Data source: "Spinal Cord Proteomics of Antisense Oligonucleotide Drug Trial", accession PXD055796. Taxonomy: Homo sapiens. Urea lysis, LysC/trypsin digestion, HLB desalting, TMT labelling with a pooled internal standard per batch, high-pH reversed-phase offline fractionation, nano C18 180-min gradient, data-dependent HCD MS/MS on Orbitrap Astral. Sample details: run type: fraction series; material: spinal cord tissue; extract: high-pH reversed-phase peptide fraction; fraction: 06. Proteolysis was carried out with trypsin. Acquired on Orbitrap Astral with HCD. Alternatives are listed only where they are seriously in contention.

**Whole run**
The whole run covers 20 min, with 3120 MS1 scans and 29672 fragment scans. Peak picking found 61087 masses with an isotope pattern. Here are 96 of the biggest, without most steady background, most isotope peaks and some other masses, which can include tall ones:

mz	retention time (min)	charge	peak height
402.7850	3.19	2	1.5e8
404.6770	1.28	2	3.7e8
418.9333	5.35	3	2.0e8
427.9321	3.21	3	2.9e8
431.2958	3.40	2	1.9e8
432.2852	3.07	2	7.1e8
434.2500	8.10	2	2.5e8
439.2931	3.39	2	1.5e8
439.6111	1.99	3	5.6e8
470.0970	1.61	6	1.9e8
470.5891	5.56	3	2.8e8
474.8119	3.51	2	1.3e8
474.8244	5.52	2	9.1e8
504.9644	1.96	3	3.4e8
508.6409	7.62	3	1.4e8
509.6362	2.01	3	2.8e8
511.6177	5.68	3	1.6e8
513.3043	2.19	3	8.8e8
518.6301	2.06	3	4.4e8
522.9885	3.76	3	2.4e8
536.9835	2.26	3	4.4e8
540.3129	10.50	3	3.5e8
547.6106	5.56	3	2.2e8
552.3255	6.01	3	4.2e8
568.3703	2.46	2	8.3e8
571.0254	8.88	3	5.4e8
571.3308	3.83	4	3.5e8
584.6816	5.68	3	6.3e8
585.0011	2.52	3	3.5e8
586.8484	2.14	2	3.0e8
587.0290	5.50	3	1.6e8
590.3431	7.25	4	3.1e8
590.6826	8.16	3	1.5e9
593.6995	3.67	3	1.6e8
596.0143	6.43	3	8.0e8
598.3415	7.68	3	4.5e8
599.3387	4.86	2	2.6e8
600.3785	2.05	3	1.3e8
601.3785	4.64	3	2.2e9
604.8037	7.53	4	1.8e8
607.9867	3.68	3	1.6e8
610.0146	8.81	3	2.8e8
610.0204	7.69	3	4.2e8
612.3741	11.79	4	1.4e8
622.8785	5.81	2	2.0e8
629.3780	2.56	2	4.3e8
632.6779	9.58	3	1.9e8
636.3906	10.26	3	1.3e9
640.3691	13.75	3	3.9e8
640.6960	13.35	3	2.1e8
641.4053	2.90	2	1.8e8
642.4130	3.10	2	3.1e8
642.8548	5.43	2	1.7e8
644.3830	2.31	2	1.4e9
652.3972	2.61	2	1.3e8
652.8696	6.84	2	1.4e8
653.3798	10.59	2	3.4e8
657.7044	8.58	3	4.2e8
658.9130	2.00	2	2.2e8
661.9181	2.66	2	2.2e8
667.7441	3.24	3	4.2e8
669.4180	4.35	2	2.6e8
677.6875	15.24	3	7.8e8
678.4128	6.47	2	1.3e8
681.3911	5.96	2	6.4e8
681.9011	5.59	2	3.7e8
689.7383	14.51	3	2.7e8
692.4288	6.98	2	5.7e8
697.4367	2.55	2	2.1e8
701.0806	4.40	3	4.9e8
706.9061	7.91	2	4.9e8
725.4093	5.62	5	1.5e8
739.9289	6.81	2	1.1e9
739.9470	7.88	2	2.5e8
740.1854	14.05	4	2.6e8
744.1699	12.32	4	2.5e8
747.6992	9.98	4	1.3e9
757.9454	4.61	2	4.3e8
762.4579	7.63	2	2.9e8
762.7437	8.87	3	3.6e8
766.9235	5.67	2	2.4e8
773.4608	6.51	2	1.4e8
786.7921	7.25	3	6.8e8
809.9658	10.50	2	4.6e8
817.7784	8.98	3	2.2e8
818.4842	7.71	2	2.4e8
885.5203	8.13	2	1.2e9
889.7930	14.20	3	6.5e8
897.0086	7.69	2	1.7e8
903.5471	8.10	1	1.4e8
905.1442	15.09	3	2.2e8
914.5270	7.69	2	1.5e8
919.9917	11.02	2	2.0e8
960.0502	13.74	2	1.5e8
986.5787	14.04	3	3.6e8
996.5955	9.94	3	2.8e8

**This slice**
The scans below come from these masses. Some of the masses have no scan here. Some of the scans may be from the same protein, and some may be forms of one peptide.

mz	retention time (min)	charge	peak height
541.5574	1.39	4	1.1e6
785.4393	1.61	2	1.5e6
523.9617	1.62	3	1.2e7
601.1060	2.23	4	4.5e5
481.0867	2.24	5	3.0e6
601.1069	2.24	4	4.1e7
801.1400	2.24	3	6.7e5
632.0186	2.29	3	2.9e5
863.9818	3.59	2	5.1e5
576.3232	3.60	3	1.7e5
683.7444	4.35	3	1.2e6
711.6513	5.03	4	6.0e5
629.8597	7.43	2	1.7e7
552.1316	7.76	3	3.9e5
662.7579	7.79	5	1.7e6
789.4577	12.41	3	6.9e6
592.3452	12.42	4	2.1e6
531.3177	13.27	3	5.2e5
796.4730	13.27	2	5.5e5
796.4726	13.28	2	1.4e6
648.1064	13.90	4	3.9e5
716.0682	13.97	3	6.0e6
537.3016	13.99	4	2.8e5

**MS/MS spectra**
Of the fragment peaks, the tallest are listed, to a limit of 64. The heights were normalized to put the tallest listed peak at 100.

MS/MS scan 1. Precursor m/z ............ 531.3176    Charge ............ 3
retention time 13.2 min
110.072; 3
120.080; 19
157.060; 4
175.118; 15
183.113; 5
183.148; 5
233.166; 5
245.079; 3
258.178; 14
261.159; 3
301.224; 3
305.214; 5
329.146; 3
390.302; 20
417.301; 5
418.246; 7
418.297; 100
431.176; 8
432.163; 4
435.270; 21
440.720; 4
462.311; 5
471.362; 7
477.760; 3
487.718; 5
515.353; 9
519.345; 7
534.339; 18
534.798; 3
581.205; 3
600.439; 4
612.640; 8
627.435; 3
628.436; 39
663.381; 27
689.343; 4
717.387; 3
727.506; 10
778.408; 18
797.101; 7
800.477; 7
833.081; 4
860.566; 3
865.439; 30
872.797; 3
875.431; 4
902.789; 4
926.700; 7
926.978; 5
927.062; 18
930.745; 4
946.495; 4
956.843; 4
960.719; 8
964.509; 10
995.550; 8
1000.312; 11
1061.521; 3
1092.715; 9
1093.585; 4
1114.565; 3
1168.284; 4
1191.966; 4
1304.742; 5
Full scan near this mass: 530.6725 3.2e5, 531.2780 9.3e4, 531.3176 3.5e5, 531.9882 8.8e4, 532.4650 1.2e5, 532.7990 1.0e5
Annotated peaks:
175.12  y1
435.27  y3
534.34  y4
663.38  y5
778.41  y6
865.44  y7
964.51  y8
418.30  b1
515.35  b2
628.44  b3
727.51  b4
1304.74  b9
418.25  y3-NH3
946.50  y8-H2O
390.30  a1
600.44  a3
233.17  int FI-CO
261.16  int FI
431.18  int VSDE
120.08  immonium F
305.21  cleaved tag
Best candidate: [+304.2071]-LPLVSDEVFIR
Estimated confidence: 99%

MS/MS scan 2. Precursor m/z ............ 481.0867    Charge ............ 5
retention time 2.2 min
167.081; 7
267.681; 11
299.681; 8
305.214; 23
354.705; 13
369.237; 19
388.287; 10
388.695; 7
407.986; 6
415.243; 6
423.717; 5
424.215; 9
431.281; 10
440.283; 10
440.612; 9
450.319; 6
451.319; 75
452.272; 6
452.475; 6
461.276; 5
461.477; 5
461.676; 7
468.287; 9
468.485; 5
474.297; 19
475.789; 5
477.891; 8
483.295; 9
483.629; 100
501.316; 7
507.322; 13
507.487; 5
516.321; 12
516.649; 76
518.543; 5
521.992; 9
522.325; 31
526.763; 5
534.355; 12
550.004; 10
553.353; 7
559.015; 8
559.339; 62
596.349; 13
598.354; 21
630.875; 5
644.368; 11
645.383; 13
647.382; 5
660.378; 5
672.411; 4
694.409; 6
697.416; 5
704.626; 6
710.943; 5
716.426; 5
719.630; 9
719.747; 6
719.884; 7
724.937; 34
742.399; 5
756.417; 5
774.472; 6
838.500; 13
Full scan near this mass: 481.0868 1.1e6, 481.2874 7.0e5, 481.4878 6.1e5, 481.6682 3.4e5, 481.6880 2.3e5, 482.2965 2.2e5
Annotated peaks:
451.32  y1
598.35  y2
299.68  y2++
553.35  b4++
369.24  b4+++
440.61  b6+++
724.94  b7++
483.63  b7+++
774.47  b8++
516.65  b8+++
838.50  b9++
559.34  b9+++
534.36  y2-CH4SO
267.68  y2-CH4SO++
716.43  b7-NH3++
468.29  p-CH4SO^5
305.21  cleaved tag
468.49  p-CH4SO^5 isotope
Best candidate: [+304.2071]-RK[+304.2071]PDTIEVQQM[+15.9949]K[+304.2071]
Estimated confidence: 95%

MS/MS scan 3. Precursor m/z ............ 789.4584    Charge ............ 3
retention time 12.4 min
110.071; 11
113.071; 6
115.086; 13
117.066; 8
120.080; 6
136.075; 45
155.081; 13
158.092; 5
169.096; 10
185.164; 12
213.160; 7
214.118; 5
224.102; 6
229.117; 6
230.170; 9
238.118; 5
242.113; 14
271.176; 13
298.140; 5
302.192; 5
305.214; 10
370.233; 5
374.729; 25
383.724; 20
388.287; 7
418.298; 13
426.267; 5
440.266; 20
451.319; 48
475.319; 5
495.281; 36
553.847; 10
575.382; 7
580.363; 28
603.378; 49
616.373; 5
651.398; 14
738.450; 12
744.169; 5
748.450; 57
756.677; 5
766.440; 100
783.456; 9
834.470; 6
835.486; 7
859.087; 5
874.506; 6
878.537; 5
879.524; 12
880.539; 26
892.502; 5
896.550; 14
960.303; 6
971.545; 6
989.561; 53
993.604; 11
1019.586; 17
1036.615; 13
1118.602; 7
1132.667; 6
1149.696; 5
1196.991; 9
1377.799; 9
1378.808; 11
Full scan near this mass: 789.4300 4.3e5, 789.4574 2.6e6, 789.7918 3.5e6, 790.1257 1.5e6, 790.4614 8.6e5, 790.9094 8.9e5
Annotated peaks:
451.32  y1
580.36  y2
651.40  y3
748.45  y4
374.73  y4++
835.49  y5
892.50  y6
989.56  y7
495.28  y7++
1118.60  y8
418.30  b1
475.32  b2
603.38  b3
766.44  b4
879.52  b5
1036.62  b6
1149.70  b7
1377.80  b9
971.55  y7-H2O
1019.59  b6-NH3
1132.67  b7-NH3
616.37  b8-NH3++
575.38  a3
738.45  a4
783.46  p-H2O+++
155.08  int PG
169.10  int PA
185.16  int LV-CO
213.16  int LV
224.10  int PGS-H2O
229.12  int VE
242.11  int PGS
271.18  int IR[+0.9840]
298.14  int PAE
136.08  immonium Y
305.21  cleaved tag
1378.81  b9 isotope
Best candidate: [+304.2071]-LGQYIR[+0.9840]LVEPGSPAEK[+304.2071]
Estimated confidence: 90%

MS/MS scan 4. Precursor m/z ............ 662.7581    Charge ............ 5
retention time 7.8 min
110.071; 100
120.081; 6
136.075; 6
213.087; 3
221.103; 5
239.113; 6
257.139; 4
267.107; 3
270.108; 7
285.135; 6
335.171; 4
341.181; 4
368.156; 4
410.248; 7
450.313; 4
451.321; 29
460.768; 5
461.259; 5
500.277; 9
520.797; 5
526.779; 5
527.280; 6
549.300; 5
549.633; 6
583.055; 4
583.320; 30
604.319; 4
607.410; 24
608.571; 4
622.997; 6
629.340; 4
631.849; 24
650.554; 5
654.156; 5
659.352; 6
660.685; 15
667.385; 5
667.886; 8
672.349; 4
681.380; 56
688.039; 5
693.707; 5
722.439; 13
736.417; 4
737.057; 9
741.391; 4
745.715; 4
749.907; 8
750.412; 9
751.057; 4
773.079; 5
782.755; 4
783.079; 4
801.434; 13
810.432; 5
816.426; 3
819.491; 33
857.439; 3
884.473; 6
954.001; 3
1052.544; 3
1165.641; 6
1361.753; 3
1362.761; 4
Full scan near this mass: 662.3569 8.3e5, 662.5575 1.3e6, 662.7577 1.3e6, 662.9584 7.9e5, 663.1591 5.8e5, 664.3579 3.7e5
Annotated peaks:
451.32  y1
607.41  y3
722.44  y4
819.49  y5
410.25  y5++
460.77  y6++
461.26  b5++
1052.54  b6
526.78  b6++
1165.64  b7
583.32  b7++
631.85  b8++
1361.75  b9
681.38  b9++
749.91  b10++
500.28  b10+++
549.30  b11+++
741.39  b10-NH3++
213.09  int PD
221.10  int HT-H2O
239.11  int HT
257.14  int HF-CO
267.11  int EH
270.11  int PDG
285.14  int HF
368.16  int EHT
110.07  immonium H
120.08  immonium F
136.08  immonium Y
527.28  b6++ isotope
549.63  b11+++ isotope
750.41  b10++ isotope
1362.76  b9 isotope
Best candidate: [+304.2071]-ARPEYMLPVHFYGRVEHTPDGVK[+304.2071] isolated at M+3
Estimated confidence: 90%

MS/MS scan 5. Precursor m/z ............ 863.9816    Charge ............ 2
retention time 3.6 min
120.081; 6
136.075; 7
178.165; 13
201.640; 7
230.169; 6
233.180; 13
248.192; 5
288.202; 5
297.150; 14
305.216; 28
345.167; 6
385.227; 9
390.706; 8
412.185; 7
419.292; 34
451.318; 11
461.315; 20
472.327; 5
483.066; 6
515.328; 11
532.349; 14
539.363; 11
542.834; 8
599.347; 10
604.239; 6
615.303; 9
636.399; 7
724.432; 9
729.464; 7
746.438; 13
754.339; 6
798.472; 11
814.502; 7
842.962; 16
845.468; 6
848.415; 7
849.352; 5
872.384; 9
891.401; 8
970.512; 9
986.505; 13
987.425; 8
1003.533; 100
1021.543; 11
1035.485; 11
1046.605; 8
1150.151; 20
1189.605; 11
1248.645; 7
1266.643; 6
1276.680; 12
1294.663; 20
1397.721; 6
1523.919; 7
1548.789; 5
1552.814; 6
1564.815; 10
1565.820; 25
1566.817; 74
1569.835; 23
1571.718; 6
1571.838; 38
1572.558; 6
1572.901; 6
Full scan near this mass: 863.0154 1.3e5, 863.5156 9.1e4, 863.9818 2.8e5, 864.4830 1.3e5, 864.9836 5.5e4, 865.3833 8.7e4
Annotated peaks:
451.32  y1
724.43  y3
970.51  y5
1266.64  y8
461.32  b1
532.35  b2
1003.53  b6
1189.61  b7
1248.65  y8-H2O
515.33  b2-NH3
986.51  b6-NH3
305.22  cleaved tag
Best candidate: [+304.2071]-RAPQMDWSK[+304.2071]
Estimated confidence: 95%

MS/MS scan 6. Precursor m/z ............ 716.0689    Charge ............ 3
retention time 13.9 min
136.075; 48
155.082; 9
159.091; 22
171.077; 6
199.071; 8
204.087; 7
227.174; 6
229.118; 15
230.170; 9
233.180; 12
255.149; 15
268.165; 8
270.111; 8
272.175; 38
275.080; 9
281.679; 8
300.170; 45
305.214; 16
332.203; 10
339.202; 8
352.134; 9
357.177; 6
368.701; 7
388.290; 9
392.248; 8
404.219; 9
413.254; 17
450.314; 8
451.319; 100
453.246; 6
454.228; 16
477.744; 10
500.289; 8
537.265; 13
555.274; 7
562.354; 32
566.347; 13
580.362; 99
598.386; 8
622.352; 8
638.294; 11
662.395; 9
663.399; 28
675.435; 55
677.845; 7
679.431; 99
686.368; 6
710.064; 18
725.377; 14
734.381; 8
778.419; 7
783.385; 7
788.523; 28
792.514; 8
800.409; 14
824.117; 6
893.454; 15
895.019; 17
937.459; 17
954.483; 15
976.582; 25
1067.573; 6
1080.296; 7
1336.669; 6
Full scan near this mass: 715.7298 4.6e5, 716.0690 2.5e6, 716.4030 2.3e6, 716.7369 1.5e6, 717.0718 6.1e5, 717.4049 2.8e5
Annotated peaks:
451.32  y1
580.36  y2
679.43  y3
792.51  y4
300.17  b2
413.25  b3
686.37  b5
800.41  b6
954.48  b8
1067.57  b9
562.35  y2-H2O
281.68  y2-H2O++
783.39  b6-NH3
937.46  b8-NH3
1336.67  b12-H2O
272.18  a2
710.06  p-H2O+++
155.08  int PG
227.17  int LL
229.12  int VE
268.17  int PGL
275.08  int C[+57.0215]N
339.20  int PGLA
357.18  int GLAD
454.23  int PGLAD
500.29  int LLLC[+57.0215]
555.27  int PGLADT
159.09  immonium W
305.21  cleaved tag
Best candidate: WLLLC[+57.0215]NPGLADTIVEK[+304.2071]
Estimated confidence: 99%

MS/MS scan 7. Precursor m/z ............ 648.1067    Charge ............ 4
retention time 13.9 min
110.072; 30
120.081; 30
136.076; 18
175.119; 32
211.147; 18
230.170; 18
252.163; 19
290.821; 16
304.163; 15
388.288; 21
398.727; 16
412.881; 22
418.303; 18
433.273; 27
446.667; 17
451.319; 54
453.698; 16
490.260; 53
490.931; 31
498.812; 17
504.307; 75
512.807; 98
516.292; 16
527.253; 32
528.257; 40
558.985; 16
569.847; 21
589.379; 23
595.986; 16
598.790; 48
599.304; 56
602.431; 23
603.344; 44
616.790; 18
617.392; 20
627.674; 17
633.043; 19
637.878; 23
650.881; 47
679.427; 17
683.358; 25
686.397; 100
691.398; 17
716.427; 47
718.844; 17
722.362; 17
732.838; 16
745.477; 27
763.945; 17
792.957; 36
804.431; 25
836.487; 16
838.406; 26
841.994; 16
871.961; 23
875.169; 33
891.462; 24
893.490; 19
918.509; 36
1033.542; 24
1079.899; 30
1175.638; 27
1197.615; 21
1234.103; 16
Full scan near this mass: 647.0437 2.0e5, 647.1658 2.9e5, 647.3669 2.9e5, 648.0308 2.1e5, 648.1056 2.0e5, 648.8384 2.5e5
Annotated peaks:
175.12  y1
304.16  y2
490.26  y4
603.34  y5
716.43  y6
418.30  b1
512.81  b7++
650.88  b9++
686.40  b10++
792.96  b13++
110.07  immonium H
136.08  immonium Y
Best candidate: [+304.2071]-LLALDGHLYAVGGEC[+57.0215]LLSVER
Estimated confidence: 99%

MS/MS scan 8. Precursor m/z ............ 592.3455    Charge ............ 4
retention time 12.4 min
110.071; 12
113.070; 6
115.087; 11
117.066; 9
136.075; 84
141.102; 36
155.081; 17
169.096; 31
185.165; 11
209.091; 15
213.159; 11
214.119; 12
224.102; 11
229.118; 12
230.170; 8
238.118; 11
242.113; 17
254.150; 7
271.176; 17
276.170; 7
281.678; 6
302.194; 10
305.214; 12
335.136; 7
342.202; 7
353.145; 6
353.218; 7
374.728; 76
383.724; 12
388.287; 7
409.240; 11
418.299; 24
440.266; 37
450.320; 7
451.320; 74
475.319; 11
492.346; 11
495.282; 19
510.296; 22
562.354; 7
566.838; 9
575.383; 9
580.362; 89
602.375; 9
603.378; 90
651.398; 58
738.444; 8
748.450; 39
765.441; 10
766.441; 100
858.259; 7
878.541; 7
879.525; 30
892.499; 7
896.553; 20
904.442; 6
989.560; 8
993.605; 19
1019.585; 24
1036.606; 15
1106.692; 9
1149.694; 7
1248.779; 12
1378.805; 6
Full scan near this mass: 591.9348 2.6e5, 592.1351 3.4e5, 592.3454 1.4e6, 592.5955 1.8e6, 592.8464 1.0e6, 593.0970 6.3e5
The same neutral mass as scan 3, in a different charge state and at about the same time. The peaks in common include that scan's y1, y2, y3, y4, y4++, y6, y7 and y7++.
Annotated peaks:
451.32  y1
580.36  y2
651.40  y3
748.45  y4
374.73  y4++
892.50  y6
989.56  y7
495.28  y7++
418.30  b1
475.32  b2
603.38  b3
766.44  b4
879.53  b5
1036.61  b6
1149.69  b7
562.35  y2-H2O
281.68  y2-H2O++
409.24  y5-H2O++
1019.59  b6-NH3
510.30  b6-NH3++
566.84  b7-NH3++
575.38  a3
738.44  a4
141.10  int PA-CO
155.08  int PG
169.10  int PA
185.17  int LV-CO
213.16  int LV
224.10  int PGS-H2O
229.12  int VE
242.11  int PGS
271.18  int IR[+0.9840]
342.20  int LVE
136.08  immonium Y
305.21  cleaved tag
Best candidate: [+304.2071]-LGQYIR[+0.9840]LVEPGSPAEK[+304.2071]
Estimated confidence: 90%

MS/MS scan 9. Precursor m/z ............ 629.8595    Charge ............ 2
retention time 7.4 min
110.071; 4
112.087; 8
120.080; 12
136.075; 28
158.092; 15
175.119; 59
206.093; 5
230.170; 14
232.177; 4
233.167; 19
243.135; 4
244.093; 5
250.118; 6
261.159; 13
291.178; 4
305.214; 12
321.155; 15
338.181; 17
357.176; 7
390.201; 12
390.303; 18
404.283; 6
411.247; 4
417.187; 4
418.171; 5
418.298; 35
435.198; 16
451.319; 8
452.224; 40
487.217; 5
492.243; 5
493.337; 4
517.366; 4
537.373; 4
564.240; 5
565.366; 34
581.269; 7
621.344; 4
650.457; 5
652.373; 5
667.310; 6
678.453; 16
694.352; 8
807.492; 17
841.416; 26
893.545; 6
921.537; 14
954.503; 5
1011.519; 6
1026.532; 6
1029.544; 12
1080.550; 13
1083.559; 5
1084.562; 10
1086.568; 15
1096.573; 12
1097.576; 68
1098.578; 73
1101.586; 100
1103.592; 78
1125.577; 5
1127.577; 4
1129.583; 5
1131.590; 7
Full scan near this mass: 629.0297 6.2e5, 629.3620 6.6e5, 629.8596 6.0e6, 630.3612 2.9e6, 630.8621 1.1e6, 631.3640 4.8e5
Annotated peaks:
175.12  y1
338.18  y2
452.22  y3
581.27  y4
694.35  y5
841.42  y6
418.30  b1
565.37  b2
678.45  b3
807.49  b4
921.54  b5
158.09  y1-NH3
321.16  y2-NH3
435.20  y3-NH3
564.24  y4-NH3
390.30  a1
537.37  a2
650.46  a3
893.55  a5
621.34  p-NH3++
357.18  int LEN
390.20  int FLE
112.09  immonium R-NH3
120.08  immonium F
136.08  immonium Y
305.21  cleaved tag
Best candidate: [+304.2071]-IFLENYR
Estimated confidence: 99%

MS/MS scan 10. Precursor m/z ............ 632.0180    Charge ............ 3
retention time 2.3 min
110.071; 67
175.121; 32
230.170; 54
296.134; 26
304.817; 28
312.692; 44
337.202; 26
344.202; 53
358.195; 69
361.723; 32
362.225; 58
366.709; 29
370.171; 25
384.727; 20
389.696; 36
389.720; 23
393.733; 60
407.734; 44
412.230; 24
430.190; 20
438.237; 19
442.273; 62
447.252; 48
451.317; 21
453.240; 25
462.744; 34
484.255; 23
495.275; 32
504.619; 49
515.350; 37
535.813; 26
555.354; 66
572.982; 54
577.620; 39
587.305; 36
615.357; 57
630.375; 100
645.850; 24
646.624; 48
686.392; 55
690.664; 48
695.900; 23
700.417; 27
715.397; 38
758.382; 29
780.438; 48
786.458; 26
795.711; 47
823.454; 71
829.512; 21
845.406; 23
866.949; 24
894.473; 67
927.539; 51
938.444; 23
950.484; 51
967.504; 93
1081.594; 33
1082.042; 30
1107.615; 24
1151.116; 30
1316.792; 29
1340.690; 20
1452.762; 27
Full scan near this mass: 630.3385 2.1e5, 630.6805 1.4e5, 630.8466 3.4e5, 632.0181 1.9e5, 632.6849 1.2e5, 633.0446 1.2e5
Annotated peaks:
175.12  y1
615.36  y6
686.39  y7
823.45  y8
412.23  y8++
967.50  y10
484.26  y10++
1452.76  y14
442.27  b1
555.35  b2
715.40  b3
358.20  b3++
407.73  b4++
927.54  b5
950.48  y10-NH3
296.13  int SHA
110.07  immonium H
Best candidate: [+304.2071]-HLC[+57.0215]VIGSHAVNGVAR
Estimated confidence: 99%

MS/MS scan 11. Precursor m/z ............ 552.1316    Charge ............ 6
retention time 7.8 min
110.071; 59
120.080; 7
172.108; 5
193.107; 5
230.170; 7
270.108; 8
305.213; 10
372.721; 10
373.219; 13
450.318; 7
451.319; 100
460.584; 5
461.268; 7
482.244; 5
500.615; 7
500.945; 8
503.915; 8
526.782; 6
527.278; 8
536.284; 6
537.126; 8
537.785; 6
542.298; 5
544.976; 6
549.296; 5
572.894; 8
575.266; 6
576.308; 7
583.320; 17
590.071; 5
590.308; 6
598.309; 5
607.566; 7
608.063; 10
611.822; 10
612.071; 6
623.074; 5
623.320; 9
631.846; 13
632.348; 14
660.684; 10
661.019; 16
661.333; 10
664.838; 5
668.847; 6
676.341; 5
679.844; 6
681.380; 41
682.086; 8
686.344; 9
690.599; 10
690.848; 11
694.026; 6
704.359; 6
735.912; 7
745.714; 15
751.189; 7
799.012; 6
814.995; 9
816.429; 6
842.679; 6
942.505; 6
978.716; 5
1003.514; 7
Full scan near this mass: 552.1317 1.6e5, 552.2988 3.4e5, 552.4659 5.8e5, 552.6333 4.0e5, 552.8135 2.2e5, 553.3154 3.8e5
Annotated peaks:
451.32  y1
526.78  b6++
583.32  b7++
631.85  b8++
681.38  b9++
549.30  b11+++
270.11  int PDG
110.07  immonium H
120.08  immonium F
305.21  cleaved tag
632.35  b8++ isotope
Best candidate: [+304.2071]-ARPEYMLPVHFYGRVEHTPDGVK[+304.2071] isolated at M+1
Estimated confidence: 50%

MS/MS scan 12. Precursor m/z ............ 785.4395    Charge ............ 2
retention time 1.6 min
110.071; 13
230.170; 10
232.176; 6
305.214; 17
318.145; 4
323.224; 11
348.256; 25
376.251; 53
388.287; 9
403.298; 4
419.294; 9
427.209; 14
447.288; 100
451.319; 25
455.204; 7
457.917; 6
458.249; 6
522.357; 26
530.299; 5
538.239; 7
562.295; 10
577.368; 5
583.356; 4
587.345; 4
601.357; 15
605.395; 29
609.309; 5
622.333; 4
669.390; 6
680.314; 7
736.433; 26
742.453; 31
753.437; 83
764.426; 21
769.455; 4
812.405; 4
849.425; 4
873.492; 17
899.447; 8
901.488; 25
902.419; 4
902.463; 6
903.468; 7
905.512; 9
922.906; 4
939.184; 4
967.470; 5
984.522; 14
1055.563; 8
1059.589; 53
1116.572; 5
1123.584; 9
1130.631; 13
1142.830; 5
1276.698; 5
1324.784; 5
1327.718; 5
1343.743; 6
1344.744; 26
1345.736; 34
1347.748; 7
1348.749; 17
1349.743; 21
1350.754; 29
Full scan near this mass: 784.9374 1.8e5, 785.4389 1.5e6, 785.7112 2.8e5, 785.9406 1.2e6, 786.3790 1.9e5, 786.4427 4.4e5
Annotated peaks:
451.32  y1
522.36  y2
669.39  y3
1123.58  y7
562.30  y7++
376.25  b1
447.29  b2
601.36  b4
764.43  b5
901.49  b6
605.40  y3-CH4SO
742.45  y4-CH4SO
905.51  y5-CH4SO
1059.59  y7-CH4SO
530.30  y7-CH4SO++
1130.63  y8-CH4SO
583.36  b4-H2O
984.52  b7-CH4SO
1055.56  b8-CH4SO
348.26  a1
419.29  a2
736.43  a5
873.49  a6
753.44  p-CH4SO++
318.15  int PGY
455.20  int PGYH
110.07  immonium H
305.21  cleaved tag
Best candidate: [+304.2071]-AAPGYHM[+15.9949]AK[+304.2071]
Estimated confidence: 99%

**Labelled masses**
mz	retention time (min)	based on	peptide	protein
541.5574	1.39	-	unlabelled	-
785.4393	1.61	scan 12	[+304.2071]-AAPGYHM[+15.9949]AK[+304.2071]	PYGB (or a close relative)
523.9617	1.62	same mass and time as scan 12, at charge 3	[+304.2071]-AAPGYHM[+15.9949]AK[+304.2071]	PYGB (or a close relative)
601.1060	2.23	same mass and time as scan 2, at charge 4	[+304.2071]-RK[+304.2071]PDTIEVQQM[+15.9949]K[+304.2071]	MSN (or a close relative)
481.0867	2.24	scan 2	[+304.2071]-RK[+304.2071]PDTIEVQQM[+15.9949]K[+304.2071]	MSN (or a close relative)
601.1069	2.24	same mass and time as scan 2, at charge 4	[+304.2071]-RK[+304.2071]PDTIEVQQM[+15.9949]K[+304.2071]	MSN (or a close relative)
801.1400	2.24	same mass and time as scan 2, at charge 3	[+304.2071]-RK[+304.2071]PDTIEVQQM[+15.9949]K[+304.2071]	MSN (or a close relative)
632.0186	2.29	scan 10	[+304.2071]-HLC[+57.0215]VIGSHAVNGVAR	PYGB
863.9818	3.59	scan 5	[+304.2071]-RAPQMDWSK[+304.2071]	NHERF1
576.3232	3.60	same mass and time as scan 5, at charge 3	[+304.2071]-RAPQMDWSK[+304.2071]	NHERF1
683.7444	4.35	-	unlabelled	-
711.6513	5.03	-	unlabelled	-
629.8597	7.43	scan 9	[+304.2071]-IFLENYR	PYGB (or a close relative)
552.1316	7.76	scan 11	[+304.2071]-ARPEYMLPVHFYGRVEHTPDGVK[+304.2071] isolated at M+1 (uncertain)	PYGB, if the peptide is right
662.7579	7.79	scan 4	[+304.2071]-ARPEYMLPVHFYGRVEHTPDGVK[+304.2071] isolated at M+3	PYGB
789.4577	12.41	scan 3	[+304.2071]-LGQYIR[+0.9840]LVEPGSPAEK[+304.2071]	NHERF1
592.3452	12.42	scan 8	[+304.2071]-LGQYIR[+0.9840]LVEPGSPAEK[+304.2071]	NHERF1
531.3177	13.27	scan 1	[+304.2071]-LPLVSDEVFIR	PYGB
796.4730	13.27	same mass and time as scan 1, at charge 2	[+304.2071]-LPLVSDEVFIR	PYGB
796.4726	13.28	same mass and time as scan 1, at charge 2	[+304.2071]-LPLVSDEVFIR	PYGB
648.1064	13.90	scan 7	[+304.2071]-LLALDGHLYAVGGEC[+57.0215]LLSVER	KBTBD11
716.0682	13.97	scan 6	WLLLC[+57.0215]NPGLADTIVEK[+304.2071]	PYGB
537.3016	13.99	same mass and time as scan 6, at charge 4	WLLLC[+57.0215]NPGLADTIVEK[+304.2071]	PYGB

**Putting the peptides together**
- Scans 1, 4, 6, 9, 10 and 12: 6 peptides of Glycogen phosphorylase, brain form (PYGB, P11216). These scans cover residues 193-215, 444-458, 492-507, 523-533, 610-618 and 644-650 of its 843 residues. 2 of the peptides could also come from a close relative. Scan 11 may belong here too.
- Scans 3, 5 and 8: 2 peptides of Na(+)/H(+) exchange regulatory cofactor NHE-RF1 (NHERF1, O14745). These scans cover residues 35-50 and 342-350 of its 358 residues.